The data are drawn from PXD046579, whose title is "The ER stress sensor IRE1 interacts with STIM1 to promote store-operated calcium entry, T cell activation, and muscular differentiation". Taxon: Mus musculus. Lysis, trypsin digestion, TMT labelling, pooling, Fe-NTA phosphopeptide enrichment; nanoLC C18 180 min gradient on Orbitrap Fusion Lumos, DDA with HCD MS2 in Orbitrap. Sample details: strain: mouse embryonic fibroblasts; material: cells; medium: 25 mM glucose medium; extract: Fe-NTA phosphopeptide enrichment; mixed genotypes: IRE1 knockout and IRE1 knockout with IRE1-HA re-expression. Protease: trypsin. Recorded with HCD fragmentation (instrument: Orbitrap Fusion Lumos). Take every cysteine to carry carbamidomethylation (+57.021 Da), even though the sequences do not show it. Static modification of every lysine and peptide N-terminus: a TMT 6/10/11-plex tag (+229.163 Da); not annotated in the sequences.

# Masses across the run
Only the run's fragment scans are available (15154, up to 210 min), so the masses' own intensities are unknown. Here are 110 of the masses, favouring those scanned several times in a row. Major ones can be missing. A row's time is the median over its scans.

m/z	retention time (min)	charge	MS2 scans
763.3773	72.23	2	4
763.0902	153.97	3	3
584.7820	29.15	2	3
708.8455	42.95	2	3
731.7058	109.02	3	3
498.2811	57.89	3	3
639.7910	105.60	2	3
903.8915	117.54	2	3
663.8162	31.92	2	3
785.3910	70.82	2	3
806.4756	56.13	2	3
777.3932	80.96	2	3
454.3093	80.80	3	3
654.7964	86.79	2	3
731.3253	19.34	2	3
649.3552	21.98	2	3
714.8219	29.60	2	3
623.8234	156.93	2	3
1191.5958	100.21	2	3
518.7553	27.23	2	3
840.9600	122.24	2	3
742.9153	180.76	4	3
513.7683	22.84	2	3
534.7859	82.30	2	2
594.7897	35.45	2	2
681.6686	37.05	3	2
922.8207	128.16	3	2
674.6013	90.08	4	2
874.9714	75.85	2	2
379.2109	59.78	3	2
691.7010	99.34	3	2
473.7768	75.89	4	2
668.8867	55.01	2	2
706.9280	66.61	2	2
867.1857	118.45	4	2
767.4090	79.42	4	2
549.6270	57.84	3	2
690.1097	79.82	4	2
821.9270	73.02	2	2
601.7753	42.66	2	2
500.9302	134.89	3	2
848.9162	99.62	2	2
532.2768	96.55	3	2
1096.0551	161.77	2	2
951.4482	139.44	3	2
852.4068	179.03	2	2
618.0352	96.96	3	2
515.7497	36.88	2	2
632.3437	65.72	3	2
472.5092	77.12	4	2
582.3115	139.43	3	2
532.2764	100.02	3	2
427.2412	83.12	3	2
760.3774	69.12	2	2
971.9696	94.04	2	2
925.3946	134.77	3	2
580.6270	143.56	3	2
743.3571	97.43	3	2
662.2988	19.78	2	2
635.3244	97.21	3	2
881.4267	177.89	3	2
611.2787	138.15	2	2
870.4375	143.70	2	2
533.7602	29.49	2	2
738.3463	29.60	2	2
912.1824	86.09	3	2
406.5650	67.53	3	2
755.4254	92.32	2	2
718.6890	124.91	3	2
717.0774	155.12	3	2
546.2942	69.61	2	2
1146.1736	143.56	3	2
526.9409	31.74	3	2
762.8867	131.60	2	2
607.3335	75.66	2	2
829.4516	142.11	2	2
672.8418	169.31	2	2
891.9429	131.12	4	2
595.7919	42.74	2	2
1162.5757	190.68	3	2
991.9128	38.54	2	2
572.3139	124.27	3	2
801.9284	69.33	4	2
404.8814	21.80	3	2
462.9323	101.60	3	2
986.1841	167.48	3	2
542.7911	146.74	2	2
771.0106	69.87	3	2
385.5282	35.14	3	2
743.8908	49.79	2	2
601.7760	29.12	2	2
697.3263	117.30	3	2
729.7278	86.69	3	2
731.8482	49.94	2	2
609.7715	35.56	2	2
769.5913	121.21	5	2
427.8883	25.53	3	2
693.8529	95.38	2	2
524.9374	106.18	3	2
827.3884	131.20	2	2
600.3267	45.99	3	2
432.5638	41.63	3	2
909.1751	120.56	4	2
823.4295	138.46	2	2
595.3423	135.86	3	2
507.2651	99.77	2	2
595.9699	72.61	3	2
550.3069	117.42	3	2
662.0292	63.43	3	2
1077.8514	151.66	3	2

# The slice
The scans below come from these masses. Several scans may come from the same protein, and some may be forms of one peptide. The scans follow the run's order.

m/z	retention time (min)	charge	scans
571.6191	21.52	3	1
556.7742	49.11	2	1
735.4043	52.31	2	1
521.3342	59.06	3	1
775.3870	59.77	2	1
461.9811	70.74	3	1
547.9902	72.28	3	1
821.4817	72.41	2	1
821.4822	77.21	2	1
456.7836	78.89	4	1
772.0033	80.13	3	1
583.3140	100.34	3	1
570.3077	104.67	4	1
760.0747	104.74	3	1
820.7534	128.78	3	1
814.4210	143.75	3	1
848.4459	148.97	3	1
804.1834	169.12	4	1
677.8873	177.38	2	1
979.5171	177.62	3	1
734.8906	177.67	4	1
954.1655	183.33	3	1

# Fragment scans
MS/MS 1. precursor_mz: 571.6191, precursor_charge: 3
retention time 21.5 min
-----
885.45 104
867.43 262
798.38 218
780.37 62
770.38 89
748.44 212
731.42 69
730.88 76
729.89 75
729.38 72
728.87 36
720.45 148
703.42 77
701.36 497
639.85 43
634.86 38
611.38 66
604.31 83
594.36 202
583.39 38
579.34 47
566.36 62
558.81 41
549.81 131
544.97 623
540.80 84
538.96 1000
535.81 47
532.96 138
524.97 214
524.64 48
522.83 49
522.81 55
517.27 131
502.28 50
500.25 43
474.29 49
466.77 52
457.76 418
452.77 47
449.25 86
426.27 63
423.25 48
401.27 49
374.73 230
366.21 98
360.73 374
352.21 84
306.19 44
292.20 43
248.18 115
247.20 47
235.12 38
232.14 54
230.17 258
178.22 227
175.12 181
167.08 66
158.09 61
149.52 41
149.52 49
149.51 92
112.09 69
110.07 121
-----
What it could be:
  GRPAHPS[Phospho]PSPTGSR (prob. 0.99)
Labelled peaks: 110.07 [imm(H)], 112.09 [imm(R-NH3)], 158.09 [y1-NH3], 175.12 [y1], 230.17 [intact tag], 235.12 [int HP], 306.19 [b4^2], 366.21 [b5-NH3^2], 374.73 [b5^2], 423.25 [b6^2], 426.27 [b2-NH3], 457.76 [b7-H3PO4^2], 500.25 [y5-NH3], 517.27 [y5], 538.96 [p-H3PO4^3], 549.81 [b9-H3PO4^2], 583.39 [a4], 594.36 [b4-NH3], 604.31 [y6], 611.38 [b4], 701.36 [y7], 720.45 [a5], 731.42 [b5-NH3], 748.44 [b5], 770.38 [y8-H3PO4], 867.43 [y9-H3PO4]

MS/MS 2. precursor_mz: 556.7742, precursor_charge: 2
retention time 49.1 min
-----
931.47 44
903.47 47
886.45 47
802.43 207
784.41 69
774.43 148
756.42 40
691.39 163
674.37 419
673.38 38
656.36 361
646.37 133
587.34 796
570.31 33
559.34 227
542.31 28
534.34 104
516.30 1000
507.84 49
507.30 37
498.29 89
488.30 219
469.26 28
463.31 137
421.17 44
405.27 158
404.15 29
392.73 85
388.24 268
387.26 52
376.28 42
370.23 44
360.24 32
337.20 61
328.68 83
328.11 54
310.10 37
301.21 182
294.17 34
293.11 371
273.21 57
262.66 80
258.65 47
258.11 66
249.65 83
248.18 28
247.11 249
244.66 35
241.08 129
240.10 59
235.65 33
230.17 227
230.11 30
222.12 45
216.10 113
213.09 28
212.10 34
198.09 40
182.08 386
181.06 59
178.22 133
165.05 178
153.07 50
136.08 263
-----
What it could be:
  ASQASQEY (prob. 0.99)
Labelled peaks: 136.08 [imm(Y)], 182.08 [y1], 198.09 [int SQ-H2O], 216.10 [int SQ], 230.11 [int QE-CO], 230.17 [intact tag], 240.10 [int QE-H2O], 258.11 [int QE], 273.21 [a1], 293.11 [y2-H2O], 301.21 [b1], 360.24 [a2], 370.23 [b2-H2O], 388.24 [b2], 421.17 [y3-H2O], 488.30 [a3], 498.29 [b3-H2O], 516.30 [b3], 559.34 [a4], 570.31 [b4-NH3], 587.34 [b4], 646.37 [a5], 656.36 [b5-H2O], 674.37 [b5], 774.43 [a6], 784.41 [b6-H2O], 802.43 [b6], 903.47 [a7], 931.47 [b7]

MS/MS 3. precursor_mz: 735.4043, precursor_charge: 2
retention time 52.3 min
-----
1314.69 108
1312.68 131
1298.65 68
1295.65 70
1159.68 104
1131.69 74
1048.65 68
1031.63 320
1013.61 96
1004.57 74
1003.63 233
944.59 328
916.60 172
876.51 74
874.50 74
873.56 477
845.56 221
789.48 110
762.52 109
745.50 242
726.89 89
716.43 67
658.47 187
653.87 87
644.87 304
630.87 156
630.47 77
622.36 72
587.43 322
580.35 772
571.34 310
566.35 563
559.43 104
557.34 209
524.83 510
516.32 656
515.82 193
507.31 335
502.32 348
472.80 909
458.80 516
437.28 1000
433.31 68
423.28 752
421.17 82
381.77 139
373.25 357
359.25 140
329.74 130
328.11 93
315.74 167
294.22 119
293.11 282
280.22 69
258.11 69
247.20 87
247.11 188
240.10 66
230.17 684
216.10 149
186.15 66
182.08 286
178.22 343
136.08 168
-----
Relative to scan 2, this peptide measures about 357.26 Da heavier. The peaks in common include scan 2's y1. Shifted by that mass: that scan's b1 to 658.47 (b2 here), b2 to 745.50 (b3 here), b3 to 873.56 (b4 here), b4 to 944.59 (b5 here), b5 to 1031.63 (b6 here).
What it could be:
  KASQASQEY (prob. 0.99)
Labelled peaks: 136.08 [imm(Y)], 182.08 [y1], 216.10 [int SQ], 230.17 [intact tag], 240.10 [int QE-H2O], 258.11 [int QE], 293.11 [y2-H2O], 421.17 [y3-H2O], 437.28 [b4^2], 472.80 [b5^2], 507.31 [b6-H2O^2], 516.32 [b6^2], 559.43 [a1], 571.34 [b7-H2O^2], 580.35 [b7^2], 587.43 [b1], 630.47 [a2], 644.87 [b8^2], 658.47 [b2], 726.89 [p-NH3^2], 745.50 [b3], 845.56 [a4], 873.56 [b4], 916.60 [a5], 944.59 [b5], 1003.63 [a6], 1013.61 [b6-H2O], 1031.63 [b6], 1131.69 [a7], 1159.68 [b7]

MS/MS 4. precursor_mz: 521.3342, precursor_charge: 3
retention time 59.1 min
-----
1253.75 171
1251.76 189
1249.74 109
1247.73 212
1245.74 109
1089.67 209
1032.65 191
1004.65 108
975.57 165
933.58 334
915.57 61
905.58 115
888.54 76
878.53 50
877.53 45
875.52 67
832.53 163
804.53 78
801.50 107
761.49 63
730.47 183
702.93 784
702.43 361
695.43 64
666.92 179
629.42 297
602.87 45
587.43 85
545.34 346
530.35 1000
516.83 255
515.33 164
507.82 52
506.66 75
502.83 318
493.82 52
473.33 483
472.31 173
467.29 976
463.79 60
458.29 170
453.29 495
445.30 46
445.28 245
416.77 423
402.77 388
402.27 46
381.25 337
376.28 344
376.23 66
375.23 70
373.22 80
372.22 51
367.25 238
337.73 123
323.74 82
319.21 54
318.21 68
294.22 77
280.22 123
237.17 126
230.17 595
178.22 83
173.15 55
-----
What it could be:
  KSSATVGPK (prob. 0.99)
Labelled peaks: 230.17 [intact tag], 237.17 [y2^2], 294.22 [b1^2], 337.73 [b2^2], 376.28 [y1], 381.25 [b3^2], 416.77 [b4^2], 458.29 [b5-H2O^2], 467.29 [b5^2], 473.33 [y2], 507.82 [b6-H2O^2], 515.33 [p-H2O^3], 516.83 [b6^2], 530.35 [y3], 545.34 [b7^2], 587.43 [b1], 629.42 [y4], 730.47 [y5], 761.49 [b3], 801.50 [y6], 804.53 [a4], 832.53 [b4], 888.54 [y7], 905.58 [a5], 915.57 [b5-H2O], 933.58 [b5], 975.57 [y8], 1004.65 [a6], 1032.65 [b6], 1089.67 [b7]

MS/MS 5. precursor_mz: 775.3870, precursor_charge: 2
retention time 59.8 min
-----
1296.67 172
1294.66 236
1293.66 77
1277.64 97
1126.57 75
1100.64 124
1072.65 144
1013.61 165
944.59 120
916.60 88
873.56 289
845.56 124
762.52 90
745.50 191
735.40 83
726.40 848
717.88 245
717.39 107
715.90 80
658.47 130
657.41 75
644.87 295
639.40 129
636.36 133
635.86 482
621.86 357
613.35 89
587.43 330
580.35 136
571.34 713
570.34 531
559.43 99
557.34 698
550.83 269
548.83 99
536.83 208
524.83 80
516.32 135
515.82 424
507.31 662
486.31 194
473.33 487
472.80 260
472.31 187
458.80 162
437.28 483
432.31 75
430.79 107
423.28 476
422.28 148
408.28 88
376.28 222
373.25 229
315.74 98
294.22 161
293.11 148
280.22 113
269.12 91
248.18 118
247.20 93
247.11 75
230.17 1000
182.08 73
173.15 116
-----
Compared with scan 3, the neutral mass is about 79.97 Da heavier. Recurring here: that scan's b1, b2, b3, b4, b4^2, b5, b5^2 and y1.
What it could be:
  KASQAS[Phospho]QEY (prob. 0.95)
Labelled peaks: 182.08 [y1], 230.17 [intact tag], 293.11 [y2-H2O], 437.28 [b4^2], 472.80 [b5^2], 507.31 [b6-H3PO4^2], 559.43 [a1], 571.34 [b7-H3PO4^2], 587.43 [b1], 635.86 [b8-H3PO4^2], 658.47 [b2], 726.40 [p-H3PO4^2], 745.50 [b3], 845.56 [a4], 873.56 [b4], 916.60 [a5], 944.59 [b5], 1013.61 [b6-H3PO4]

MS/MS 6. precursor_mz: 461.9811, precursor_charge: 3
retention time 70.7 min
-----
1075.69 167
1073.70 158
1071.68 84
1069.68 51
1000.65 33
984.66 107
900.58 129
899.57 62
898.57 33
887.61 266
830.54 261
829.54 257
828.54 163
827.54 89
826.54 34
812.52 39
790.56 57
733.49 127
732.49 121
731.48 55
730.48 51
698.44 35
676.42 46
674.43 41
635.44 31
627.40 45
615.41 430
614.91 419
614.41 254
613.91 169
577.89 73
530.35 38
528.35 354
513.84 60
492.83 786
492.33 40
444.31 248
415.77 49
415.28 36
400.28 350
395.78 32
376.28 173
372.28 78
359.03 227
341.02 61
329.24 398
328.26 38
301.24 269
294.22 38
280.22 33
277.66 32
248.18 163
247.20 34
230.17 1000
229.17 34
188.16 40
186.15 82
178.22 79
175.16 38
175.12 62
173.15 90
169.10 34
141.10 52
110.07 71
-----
What it could be:
  VAPPGKK (prob. 0.99)
Labelled peaks: 230.17 [intact tag], 301.24 [a1], 329.24 [b1], 372.28 [a2], 376.28 [y1], 395.78 [y3^2], 400.28 [b2], 444.31 [y4^2], 492.83 [y5^2], 528.35 [y6^2], 790.56 [y3], 887.61 [y4], 984.66 [y5]

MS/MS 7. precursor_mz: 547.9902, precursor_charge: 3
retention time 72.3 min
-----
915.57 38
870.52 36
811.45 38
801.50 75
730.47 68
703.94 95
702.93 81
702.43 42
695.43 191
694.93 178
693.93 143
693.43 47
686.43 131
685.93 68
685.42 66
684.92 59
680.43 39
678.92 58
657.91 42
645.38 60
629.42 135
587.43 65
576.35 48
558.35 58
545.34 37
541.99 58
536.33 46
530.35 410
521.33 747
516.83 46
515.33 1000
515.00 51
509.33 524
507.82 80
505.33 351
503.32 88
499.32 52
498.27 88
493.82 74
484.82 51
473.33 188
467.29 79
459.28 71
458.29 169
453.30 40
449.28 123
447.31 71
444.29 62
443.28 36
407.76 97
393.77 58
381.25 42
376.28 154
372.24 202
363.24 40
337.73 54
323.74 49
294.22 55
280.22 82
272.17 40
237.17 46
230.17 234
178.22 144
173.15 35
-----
Against scan 4, this peptide measures about 79.97 Da heavier. Recurring here: that scan's b2^2, y1, y2, y2^2, y3, y4, y5 and y6.
What it could be:
  KSS[Phospho]ATVGPK (prob. 0.95)
Labelled peaks: 230.17 [intact tag], 237.17 [y2^2], 294.22 [b1^2], 337.73 [b2^2], 372.24 [b3-H3PO4^2], 376.28 [y1], 407.76 [b4-H3PO4^2], 458.29 [b5-H3PO4^2], 473.33 [y2], 498.27 [b5-H2O^2], 507.82 [b6-H3PO4^2], 515.33 [p-H3PO4^3], 530.35 [y3], 536.33 [b7-H3PO4^2], 541.99 [p-H2O^3], 587.43 [b1], 629.42 [y4], 730.47 [y5], 801.50 [y6], 870.52 [y7-H3PO4], 915.57 [b5-H3PO4]

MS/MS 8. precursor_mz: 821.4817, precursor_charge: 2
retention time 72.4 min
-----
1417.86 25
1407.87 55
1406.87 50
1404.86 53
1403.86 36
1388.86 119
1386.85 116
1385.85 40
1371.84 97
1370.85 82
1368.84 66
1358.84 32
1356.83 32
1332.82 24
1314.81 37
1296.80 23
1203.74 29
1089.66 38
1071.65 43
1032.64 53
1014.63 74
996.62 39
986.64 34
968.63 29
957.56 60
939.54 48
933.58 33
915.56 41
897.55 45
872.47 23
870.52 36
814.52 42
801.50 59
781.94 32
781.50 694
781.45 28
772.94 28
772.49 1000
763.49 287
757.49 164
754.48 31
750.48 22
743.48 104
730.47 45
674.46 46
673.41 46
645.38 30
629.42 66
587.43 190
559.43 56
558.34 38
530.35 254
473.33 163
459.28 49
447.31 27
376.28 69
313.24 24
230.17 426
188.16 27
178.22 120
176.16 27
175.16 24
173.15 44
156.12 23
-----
The same neutral mass as scan 7, in a different charge state and at about the same time. Recurring here: that scan's b1, y1, y2, y3, y4, y5 and y6.
What it could be:
  KSS[Phospho]ATVGPK (prob. 0.99)
Labelled peaks: 230.17 [intact tag], 376.28 [y1], 473.33 [y2], 530.35 [y3], 559.43 [a1], 587.43 [b1], 629.42 [y4], 674.46 [b2], 730.47 [y5], 743.48 [b3-H3PO4], 772.49 [p-H3PO4^2], 801.50 [y6], 814.52 [b4-H3PO4], 870.52 [y7-H3PO4], 915.56 [b5-H3PO4], 957.56 [y8-H3PO4], 1014.63 [b6-H3PO4], 1071.65 [b7-H3PO4]

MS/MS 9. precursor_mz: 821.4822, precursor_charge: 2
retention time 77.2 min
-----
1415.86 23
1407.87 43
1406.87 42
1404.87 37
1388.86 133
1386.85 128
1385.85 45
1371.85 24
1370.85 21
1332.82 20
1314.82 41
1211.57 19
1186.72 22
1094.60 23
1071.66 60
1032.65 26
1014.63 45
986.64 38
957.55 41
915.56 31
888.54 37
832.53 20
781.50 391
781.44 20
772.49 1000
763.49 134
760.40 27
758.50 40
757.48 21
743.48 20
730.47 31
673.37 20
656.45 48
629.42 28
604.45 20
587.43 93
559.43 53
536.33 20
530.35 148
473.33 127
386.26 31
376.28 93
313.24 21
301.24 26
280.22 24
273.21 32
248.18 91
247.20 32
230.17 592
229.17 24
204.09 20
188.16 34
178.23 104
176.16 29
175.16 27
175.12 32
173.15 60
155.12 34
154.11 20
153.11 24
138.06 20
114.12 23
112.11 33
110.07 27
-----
The same precursor as scan 8, but 5 min later. A modification may sit on another residue here, which would move the fragments between the two sites. The peaks in common include that scan's b1, y1, y2, y3, y4 and y5.
What it could be:
  KS[Phospho]SATVGPK (prob. 0.98)
Labelled peaks: 230.17 [intact tag], 376.28 [y1], 473.33 [y2], 530.35 [y3], 536.33 [b7-H3PO4^2], 559.43 [a1], 587.43 [b1], 629.42 [y4], 656.45 [b2-H3PO4], 730.47 [y5], 743.48 [b3-H3PO4], 772.49 [p-H3PO4^2], 888.54 [y7], 915.56 [b5-H3PO4], 957.55 [y8-H3PO4], 1014.63 [b6-H3PO4], 1071.66 [b7-H3PO4], 1094.60 [b6-H2O]

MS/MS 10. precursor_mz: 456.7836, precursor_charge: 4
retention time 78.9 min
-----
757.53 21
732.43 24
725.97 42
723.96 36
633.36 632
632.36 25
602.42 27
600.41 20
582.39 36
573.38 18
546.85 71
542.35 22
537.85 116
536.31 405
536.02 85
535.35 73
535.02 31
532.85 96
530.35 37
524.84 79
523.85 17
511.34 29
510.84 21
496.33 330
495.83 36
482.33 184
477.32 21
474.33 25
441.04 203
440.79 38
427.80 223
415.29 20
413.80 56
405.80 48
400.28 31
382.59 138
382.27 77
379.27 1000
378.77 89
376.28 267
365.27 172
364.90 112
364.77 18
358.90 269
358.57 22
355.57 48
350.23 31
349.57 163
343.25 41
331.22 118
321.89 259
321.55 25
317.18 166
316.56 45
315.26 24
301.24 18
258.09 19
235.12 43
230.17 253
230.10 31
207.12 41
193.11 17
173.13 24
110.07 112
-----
What it could be:
  IGKPHTVPCK (prob. 0.99)
Labelled peaks: 110.07 [imm(H)], 207.12 [int PH-CO], 230.10 [int PC-CO], 230.17 [intact tag], 235.12 [int PH], 258.09 [int PC], 315.26 [a1], 317.18 [y3^2], 331.22 [b5^3], 343.25 [b1], 364.90 [b6^3], 376.28 [y1], 379.27 [b3^2], 382.27 [b2-H2O], 400.28 [b2], 415.29 [int GK], 427.80 [b4^2], 496.33 [b5^2], 536.31 [y2], 537.85 [b6-H2O^2], 546.85 [b6^2], 633.36 [y3], 732.43 [y4], 757.53 [b3]

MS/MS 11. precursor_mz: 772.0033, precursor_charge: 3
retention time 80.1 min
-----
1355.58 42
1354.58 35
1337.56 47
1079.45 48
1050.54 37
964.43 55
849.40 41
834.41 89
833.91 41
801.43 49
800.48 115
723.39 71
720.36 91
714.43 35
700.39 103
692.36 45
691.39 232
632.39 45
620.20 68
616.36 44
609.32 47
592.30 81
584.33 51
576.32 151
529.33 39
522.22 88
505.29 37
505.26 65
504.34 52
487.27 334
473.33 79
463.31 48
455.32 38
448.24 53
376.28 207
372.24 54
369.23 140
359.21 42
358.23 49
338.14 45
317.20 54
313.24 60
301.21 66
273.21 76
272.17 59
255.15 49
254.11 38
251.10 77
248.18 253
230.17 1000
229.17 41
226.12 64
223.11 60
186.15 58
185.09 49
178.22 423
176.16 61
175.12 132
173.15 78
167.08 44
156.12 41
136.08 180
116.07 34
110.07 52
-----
What it could be:
  SMGSQEDDSGNKPSS[Phospho]YS (prob. 0.65)
  SMGSQEDDSGNKPS[Phospho]SYS (prob. 0.25)
  SMGSQEDDSGNKPSSYS[Phospho] (prob. 0.10)
Labelled peaks (top candidate): 136.08 [imm(Y)], 230.17 [intact tag], 251.10 [y2-H2O], 317.20 [b1], 338.14 [y3-H3PO4], 448.24 [b2], 505.26 [b3], 522.22 [y5-H3PO4], 592.30 [b4], 620.20 [y5], 692.36 [a5], 720.36 [b5], 849.40 [b6], 964.43 [b7], 1050.54 [y8-H3PO4], 1079.45 [b8], 1337.56 [b11]

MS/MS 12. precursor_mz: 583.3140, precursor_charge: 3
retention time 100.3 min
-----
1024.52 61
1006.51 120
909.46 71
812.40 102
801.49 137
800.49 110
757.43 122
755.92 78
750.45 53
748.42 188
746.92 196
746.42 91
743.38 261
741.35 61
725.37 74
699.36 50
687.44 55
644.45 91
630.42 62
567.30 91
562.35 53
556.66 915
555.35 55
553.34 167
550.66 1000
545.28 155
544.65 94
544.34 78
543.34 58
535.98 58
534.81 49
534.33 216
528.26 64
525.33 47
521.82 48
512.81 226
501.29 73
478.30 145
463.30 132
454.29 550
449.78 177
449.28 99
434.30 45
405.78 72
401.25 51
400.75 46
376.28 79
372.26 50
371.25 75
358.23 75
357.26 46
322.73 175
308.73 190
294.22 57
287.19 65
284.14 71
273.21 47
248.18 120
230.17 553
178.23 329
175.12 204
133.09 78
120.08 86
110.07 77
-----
What it could be:
  GKPPS[Phospho]PTPWSR (prob. 0.95)
Labelled peaks: 175.12 [y1], 230.17 [intact tag], 287.19 [b1], 322.73 [b2^2], 371.25 [b3^2], 454.29 [b5-H3PO4^2], 528.26 [y4-NH3], 545.28 [y4], 550.66 [p-H3PO4^3], 553.34 [b7-H3PO4^2], 644.45 [b2], 725.37 [y6-H2O], 743.38 [y6], 812.40 [y7-H3PO4], 909.46 [y8-H3PO4], 1006.51 [y9-H3PO4]

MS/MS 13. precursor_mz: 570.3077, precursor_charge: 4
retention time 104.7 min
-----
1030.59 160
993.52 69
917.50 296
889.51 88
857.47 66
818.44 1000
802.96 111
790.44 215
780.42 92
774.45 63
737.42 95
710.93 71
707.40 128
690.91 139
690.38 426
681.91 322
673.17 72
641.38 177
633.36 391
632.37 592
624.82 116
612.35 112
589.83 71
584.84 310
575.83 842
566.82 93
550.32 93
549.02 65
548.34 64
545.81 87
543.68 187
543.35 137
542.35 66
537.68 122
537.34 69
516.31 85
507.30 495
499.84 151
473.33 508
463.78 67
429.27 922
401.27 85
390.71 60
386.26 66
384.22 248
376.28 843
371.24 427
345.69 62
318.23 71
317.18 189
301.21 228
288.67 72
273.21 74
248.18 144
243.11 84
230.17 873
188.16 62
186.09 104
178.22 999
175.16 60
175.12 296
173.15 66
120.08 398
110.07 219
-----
What it could be:
  AQFGGQVLHSKES[Phospho]PVR (prob. 0.95)
Labelled peaks: 110.07 [imm(H)], 120.08 [imm(F)], 175.12 [y1], 186.09 [int GQ], 230.17 [intact tag], 243.11 [int GGQ], 273.21 [a1], 301.21 [b1], 371.24 [y3], 401.27 [a2], 429.27 [b2], 463.78 [y6-H3PO4^2], 507.30 [y7-H3PO4^2], 545.81 [p-H3PO4^4], 548.34 [a3], 575.83 [y8-H3PO4^2], 624.82 [y8^2], 632.37 [y9-H3PO4^2], 633.36 [b4], 681.91 [y10-H3PO4^2], 690.38 [b5], 774.45 [y12-H3PO4^2], 790.44 [a6], 802.96 [y13-H3PO4^2], 818.44 [b6], 889.51 [a7], 917.50 [b7], 1030.59 [b8]

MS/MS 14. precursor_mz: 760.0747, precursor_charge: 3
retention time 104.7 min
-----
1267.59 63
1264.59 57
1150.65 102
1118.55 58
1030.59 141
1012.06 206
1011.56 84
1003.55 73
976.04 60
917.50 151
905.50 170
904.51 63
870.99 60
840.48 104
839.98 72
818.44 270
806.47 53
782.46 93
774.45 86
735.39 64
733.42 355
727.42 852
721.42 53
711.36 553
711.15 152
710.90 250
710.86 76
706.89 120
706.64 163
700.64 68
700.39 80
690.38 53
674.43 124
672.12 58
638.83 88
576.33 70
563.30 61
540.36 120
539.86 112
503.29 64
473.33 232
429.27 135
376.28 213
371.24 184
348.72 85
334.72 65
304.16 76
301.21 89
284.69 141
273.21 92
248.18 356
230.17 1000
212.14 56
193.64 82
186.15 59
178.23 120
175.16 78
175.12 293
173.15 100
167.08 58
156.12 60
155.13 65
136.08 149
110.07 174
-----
The same neutral mass as scan 13, at another charge and at about the same time. Shared peaks include that scan's b1, b2, b5, b6, b7, b8, y1 and y3.
What it could be:
  AQFGGQVLHSKES[Phospho]PVR (prob. 0.98)
Labelled peaks: 110.07 [imm(H)], 175.12 [y1], 230.17 [intact tag], 273.21 [a1], 301.21 [b1], 371.24 [y3], 429.27 [b2], 576.33 [b3], 690.38 [b5], 727.42 [p-H3PO4^3], 774.45 [y12-H3PO4^2], 806.47 [b11^2], 818.44 [b6], 870.99 [b12^2], 905.50 [b13-H3PO4^2], 917.50 [b7], 1030.59 [b8], 1150.65 [y8-H3PO4]

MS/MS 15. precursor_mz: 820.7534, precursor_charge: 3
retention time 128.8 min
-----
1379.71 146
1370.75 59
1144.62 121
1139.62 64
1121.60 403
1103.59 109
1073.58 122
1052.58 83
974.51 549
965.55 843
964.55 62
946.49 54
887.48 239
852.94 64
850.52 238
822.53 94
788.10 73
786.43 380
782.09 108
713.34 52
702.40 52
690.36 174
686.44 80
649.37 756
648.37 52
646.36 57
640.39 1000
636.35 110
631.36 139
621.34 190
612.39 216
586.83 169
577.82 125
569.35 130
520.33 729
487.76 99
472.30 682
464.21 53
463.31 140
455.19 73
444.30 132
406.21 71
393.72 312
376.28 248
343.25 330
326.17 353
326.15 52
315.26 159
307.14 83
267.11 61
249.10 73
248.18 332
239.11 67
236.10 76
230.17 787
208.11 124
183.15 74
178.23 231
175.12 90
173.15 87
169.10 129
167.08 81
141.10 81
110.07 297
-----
What it could be:
  LEPAPLDSS[Phospho]PAVSTHEGSK (prob. 0.95)
Labelled peaks: 110.07 [imm(H)], 141.10 [int PA-CO], 169.10 [int PA], 230.17 [intact tag], 239.11 [int TH], 249.10 [int HE-H2O], 267.11 [int HE], 315.26 [a1], 326.15 [int STH], 326.17 [int PLD], 343.25 [b1], 376.28 [y1], 393.72 [y5^2], 444.30 [a2], 455.19 [int STHE], 463.31 [y2], 472.30 [b2], 487.76 [y7^2], 520.33 [y3], 569.35 [b3], 612.39 [a4], 621.34 [y10^2], 631.36 [y4-H2O], 640.39 [b4], 649.37 [y4], 786.43 [y5], 788.10 [p-H3PO4^3], 822.53 [a6], 850.52 [b6], 887.48 [y6], 965.55 [b7], 974.51 [y7], 1052.58 [b8], 1073.58 [y8], 1121.60 [b9-H3PO4], 1144.62 [y9]

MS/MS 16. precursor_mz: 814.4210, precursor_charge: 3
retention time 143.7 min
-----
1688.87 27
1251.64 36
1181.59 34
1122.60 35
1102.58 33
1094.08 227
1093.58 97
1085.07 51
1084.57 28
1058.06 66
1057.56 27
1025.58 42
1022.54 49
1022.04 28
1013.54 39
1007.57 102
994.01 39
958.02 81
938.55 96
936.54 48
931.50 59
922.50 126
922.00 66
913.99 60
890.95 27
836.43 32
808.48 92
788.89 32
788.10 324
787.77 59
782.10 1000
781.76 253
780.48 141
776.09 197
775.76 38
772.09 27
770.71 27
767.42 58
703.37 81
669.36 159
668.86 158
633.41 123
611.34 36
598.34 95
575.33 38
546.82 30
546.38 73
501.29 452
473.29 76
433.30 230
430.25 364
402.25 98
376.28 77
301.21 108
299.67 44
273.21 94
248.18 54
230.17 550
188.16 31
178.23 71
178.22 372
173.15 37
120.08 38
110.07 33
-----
What it could be:
  AEAPPLQREDS[Phospho]GTFSLGK (prob. 0.99)
Labelled peaks: 120.08 [imm(F)], 230.17 [intact tag], 273.21 [a1], 301.21 [b1], 376.28 [y1], 402.25 [a2], 430.25 [b2], 433.30 [y2], 473.29 [a3], 501.29 [b3], 546.38 [y3], 546.82 [b8^2], 598.34 [b4], 611.34 [b9^2], 633.41 [y4], 668.86 [b10^2], 669.36 [b10^2 13C], 703.37 [b11-H3PO4^2], 780.48 [y5], 781.76 [p-H3PO4^3], 808.48 [b6], 922.00 [y15-H3PO4^2], 922.50 [y15-H3PO4^2 13C], 936.54 [b7], 938.55 [y7], 1007.57 [y8-H3PO4], 1022.04 [y17-H3PO4^2], 1022.54 [y17-H3PO4^2 13C], 1122.60 [y9-H3PO4], 1251.64 [y10-H3PO4]

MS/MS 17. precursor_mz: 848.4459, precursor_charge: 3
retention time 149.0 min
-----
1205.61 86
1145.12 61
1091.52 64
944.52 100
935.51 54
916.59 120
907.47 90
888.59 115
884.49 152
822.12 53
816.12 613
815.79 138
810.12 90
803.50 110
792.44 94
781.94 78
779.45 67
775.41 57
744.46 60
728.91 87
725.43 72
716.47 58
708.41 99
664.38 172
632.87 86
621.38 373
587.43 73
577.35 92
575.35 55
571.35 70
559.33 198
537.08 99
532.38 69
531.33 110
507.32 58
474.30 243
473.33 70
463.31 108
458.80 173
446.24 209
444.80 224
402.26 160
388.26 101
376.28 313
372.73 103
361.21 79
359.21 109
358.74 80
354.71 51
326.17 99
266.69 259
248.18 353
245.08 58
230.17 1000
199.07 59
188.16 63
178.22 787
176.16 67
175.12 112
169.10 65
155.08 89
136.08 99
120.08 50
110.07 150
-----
What it could be:
  KESLPLDLS[Phospho]DDQSNSK (prob. 0.99)
Labelled peaks: 230.17 [intact tag], 326.17 [int PLD], 358.74 [b2^2], 376.28 [y1], 402.26 [b3^2], 458.80 [b4^2], 463.31 [y2], 507.32 [b5^2], 577.35 [y3], 587.43 [b1], 621.38 [b7^2], 664.38 [y4], 716.47 [b2], 775.41 [y5-NH3], 792.44 [y5], 803.50 [b3], 815.79 [p-H3PO4^3], 888.59 [a4], 907.47 [y6], 916.59 [b4], 1091.52 [y8-H3PO4]

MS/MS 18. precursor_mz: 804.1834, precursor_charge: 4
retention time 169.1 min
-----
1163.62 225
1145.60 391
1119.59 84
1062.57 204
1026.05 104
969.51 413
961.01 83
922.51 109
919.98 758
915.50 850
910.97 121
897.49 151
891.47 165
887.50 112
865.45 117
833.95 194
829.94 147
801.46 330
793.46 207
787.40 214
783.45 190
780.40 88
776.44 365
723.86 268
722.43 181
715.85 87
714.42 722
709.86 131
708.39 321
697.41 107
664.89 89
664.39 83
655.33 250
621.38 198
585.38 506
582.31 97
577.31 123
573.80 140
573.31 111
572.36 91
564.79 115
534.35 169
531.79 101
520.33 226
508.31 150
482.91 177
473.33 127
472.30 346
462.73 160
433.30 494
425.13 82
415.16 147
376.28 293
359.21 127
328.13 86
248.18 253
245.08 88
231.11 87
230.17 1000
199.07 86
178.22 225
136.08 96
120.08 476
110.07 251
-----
What it could be:
  ELLESNFTLVGDDGTNKEATSTGK (prob. 0.99)
Labelled peaks: 120.08 [imm(F)], 230.17 [intact tag], 359.21 [b1], 376.28 [y1], 433.30 [y2], 472.30 [b2], 534.35 [y3], 585.38 [b3], 621.38 [y4], 697.41 [y9^2], 714.42 [b4], 722.43 [y5], 776.44 [y11^2], 783.45 [b5-H2O], 793.46 [y6], 801.46 [b5], 833.95 [y12^2], 887.50 [a6], 891.47 [y13^2], 897.49 [b6-H2O], 910.97 [y14-H2O^2], 915.50 [b6], 919.98 [y14^2], 922.51 [y7], 961.01 [y15-NH3^2], 969.51 [y15^2], 1026.05 [y16^2], 1062.57 [b7], 1145.60 [b8-H2O], 1163.62 [b8]

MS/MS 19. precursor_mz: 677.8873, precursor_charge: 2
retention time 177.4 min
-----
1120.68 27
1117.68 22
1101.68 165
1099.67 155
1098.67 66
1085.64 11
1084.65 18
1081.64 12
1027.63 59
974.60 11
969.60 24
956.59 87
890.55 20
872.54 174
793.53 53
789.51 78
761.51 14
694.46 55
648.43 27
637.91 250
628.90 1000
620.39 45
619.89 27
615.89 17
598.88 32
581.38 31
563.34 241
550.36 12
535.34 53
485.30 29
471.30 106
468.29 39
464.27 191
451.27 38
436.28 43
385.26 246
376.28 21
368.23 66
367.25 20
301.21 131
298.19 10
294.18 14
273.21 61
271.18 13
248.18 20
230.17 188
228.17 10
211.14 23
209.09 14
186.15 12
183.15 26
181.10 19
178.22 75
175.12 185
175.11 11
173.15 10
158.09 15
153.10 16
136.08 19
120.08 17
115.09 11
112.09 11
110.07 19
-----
What it could be:
  AYVLIT[Phospho]PLR (prob. 0.99)
Labelled peaks: 112.09 [imm(R-NH3)], 136.08 [imm(Y)], 158.09 [y1-NH3], 175.12 [y1], 183.15 [int PL-CO], 211.14 [int PL], 230.17 [intact tag], 271.18 [y2-NH3], 273.21 [a1], 301.21 [b1], 367.25 [y3-H2O], 368.23 [y3-NH3], 385.26 [y3], 436.28 [a2], 464.27 [b2], 468.29 [y4-H3PO4], 535.34 [a3], 563.34 [b3], 581.38 [y5-H3PO4], 628.90 [p-H3PO4^2], 694.46 [y6-H3PO4], 761.51 [a5], 789.51 [b5], 793.53 [y7-H3PO4], 872.54 [b6-H3PO4], 956.59 [y8-H3PO4], 969.60 [b7-H3PO4]

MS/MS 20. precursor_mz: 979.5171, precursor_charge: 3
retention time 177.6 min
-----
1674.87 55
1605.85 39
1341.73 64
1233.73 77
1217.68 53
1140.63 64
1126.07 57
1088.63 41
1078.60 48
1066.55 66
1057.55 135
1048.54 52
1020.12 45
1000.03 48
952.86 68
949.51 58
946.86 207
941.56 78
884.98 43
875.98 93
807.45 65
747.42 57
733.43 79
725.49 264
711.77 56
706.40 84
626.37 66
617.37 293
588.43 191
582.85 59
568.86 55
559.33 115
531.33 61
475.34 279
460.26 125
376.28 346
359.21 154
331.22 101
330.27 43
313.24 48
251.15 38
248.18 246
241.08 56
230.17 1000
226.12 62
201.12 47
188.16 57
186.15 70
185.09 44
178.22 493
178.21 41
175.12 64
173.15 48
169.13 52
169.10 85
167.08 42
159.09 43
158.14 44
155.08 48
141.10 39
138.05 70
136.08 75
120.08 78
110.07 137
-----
What it could be:
  ETVFTKS[Phospho]PYQEFTDHLVK (prob. 0.99)
Labelled peaks: 110.07 [imm(H)], 120.08 [imm(F)], 136.08 [imm(Y)], 201.12 [int TV], 230.17 [intact tag], 251.15 [int HL], 331.22 [a1], 359.21 [b1], 376.28 [y1], 460.26 [b2], 475.34 [y2], 531.33 [a3], 559.33 [b3], 582.85 [b6^2], 588.43 [y3], 617.37 [b7-H3PO4^2], 706.40 [b4], 725.49 [y4], 747.42 [b9-H3PO4^2], 807.45 [b5], 875.98 [b11-H3PO4^2], 941.56 [y6], 946.86 [p-H3PO4^3], 949.51 [b12-H3PO4^2], 1000.03 [b13-H3PO4^2], 1057.55 [b14-H3PO4^2], 1088.63 [y7], 1126.07 [b15-H3PO4^2], 1140.63 [y15-H3PO4^2], 1217.68 [y8], 1233.73 [b7-H3PO4], 1605.85 [y11], 1674.87 [y12-H3PO4]

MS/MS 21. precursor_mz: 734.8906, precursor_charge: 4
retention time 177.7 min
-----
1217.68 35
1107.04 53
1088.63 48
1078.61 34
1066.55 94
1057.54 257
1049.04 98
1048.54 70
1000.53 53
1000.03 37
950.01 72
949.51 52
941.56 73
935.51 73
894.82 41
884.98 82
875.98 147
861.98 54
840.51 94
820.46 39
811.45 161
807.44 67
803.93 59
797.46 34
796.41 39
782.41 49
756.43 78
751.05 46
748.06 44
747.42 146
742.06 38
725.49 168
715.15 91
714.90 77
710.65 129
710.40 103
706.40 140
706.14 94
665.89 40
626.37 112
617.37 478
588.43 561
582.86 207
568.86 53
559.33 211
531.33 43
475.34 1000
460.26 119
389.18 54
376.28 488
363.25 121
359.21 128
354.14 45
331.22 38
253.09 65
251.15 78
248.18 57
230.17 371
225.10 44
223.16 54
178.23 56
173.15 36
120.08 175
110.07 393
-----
Same neutral mass as scan 20, in a different charge state and at about the same time. The peaks in common include scan 20's b6^2, y1, y2, y3, y4, y6, y7 and y8.
What it could be:
  ETVFTKS[Phospho]PYQEFTDHLVK (prob. 0.99)
Labelled peaks: 110.07 [imm(H)], 120.08 [imm(F)], 223.16 [int HL-CO], 225.10 [int DH-CO], 230.17 [intact tag], 251.15 [int HL], 253.09 [int DH], 331.22 [a1], 354.14 [int TDH], 359.21 [b1], 363.25 [y4^2], 376.28 [y1], 389.18 [int PYQ], 460.26 [b2], 475.34 [y2], 531.33 [a3], 559.33 [b3], 582.86 [b6^2], 588.43 [y3], 617.37 [b7-H3PO4^2], 665.89 [b8-H3PO4^2], 706.40 [b4], 710.40 [p-H3PO4^4], 710.65 [p-H3PO4^4 13C], 725.49 [y4], 747.42 [b9-H3PO4^2], 796.41 [b9^2], 807.44 [b5], 811.45 [b10-H3PO4^2], 840.51 [y5], 875.98 [b11-H3PO4^2], 941.56 [y6], 949.51 [b12-H3PO4^2], 950.01 [b12-H3PO4^2 13C], 1000.03 [b13-H3PO4^2], 1000.53 [b13-H3PO4^2 13C], 1057.54 [b14-H3PO4^2], 1088.63 [y7], 1217.68 [y8]

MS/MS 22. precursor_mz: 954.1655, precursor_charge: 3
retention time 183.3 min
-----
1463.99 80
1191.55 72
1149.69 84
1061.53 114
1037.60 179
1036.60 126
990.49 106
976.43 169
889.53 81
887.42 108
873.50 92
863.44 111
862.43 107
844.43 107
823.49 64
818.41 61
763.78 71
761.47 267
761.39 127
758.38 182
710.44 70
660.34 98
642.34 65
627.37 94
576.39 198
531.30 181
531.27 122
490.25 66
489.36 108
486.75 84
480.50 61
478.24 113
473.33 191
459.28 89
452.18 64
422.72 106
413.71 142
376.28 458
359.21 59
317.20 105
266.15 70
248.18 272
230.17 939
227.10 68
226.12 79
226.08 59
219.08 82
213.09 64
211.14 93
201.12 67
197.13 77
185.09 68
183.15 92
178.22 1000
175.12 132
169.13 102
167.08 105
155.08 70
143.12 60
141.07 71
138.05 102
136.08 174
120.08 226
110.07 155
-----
What it could be:
  SVDETTQAM[Oxidation]AFDGIIFQGQSLK (prob. 0.99)
Labelled peaks: 120.08 [imm(F)], 230.17 [intact tag], 317.20 [b1], 376.28 [y1], 489.36 [y2], 531.30 [b3], 576.39 [y3], 660.34 [b4], 761.39 [b5], 761.47 [y5], 844.43 [b6-H2O], 862.43 [b6], 863.44 [b6 13C], 889.53 [y6], 990.49 [b7], 1036.60 [y7], 1061.53 [b8], 1149.69 [y8], 1191.55 [b9-NH3]

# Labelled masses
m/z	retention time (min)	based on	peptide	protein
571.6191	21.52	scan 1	GRPAHPS[Phospho]PSPTGSR	Ccdc61
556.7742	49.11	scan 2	ASQASQEY	H2ax
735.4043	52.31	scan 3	KASQASQEY	H2ax
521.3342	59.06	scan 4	KSSATVGPK	H2ax
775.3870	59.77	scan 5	KASQAS[Phospho]QEY	H2ax
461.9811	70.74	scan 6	VAPPGKK	Renbp
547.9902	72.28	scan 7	KSS[Phospho]ATVGPK	H2ax
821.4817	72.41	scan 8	KSS[Phospho]ATVGPK	H2ax
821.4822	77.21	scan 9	KS[Phospho]SATVGPK	H2ax
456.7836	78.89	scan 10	IGKPHTVPCK	Rps2
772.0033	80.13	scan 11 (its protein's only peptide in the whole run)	SMGSQEDDSGNKPSS[Phospho]YS (site uncertain)	Cops3 (rests on one peptide)
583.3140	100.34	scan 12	GKPPS[Phospho]PTPWSR	Ccdc61
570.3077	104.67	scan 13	AQFGGQVLHSKES[Phospho]PVR	Mis18bp1
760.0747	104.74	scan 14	AQFGGQVLHSKES[Phospho]PVR	Mis18bp1
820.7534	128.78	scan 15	LEPAPLDSS[Phospho]PAVSTHEGSK	Renbp
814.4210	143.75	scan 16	AEAPPLQREDS[Phospho]GTFSLGK	Prkra
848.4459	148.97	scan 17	KESLPLDLS[Phospho]DDQSNSK	Nvl
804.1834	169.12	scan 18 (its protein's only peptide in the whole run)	ELLESNFTLVGDDGTNKEATSTGK	Ccdc47 (rests on one peptide)
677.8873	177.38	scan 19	AYVLIT[Phospho]PLR	Mis18bp1
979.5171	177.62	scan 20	ETVFTKS[Phospho]PYQEFTDHLVK	Rps2
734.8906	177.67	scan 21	ETVFTKS[Phospho]PYQEFTDHLVK	Rps2
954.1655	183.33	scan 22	SVDETTQAM[Oxidation]AFDGIIFQGQSLK	U2af2

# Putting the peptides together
- Scans 1 and 12: 2 peptides of Centrosomal protein CCDC61 (Ccdc61, Q3UJV1). These scans cover residues 324-337 and 442-452 of its 511 residues.
- Scans 2, 3, 4, 5, 7, 8 and 9: 3 peptides of Histone H2AX (H2ax, P27661). These scans cover residues 120-128 and 135-143 of its 143 residues.
- Scans 6 and 15: 2 peptides of N-acylglucosamine 2-epimerase (Renbp, P82343). These scans cover residues 97-103 and 401-419 of its 419 residues.
- Scans 10, 20 and 21: 2 peptides of Small ribosomal subunit protein uS5 (Rps2, P25444). These scans cover residues 174-183 and 258-275 of its 293 residues.
- Scans 13, 14 and 19: 2 peptides of Mis18-binding protein 1 (Mis18bp1, Q80WQ8). These scans cover residues 203-218 and 511-519 of its 998 residues.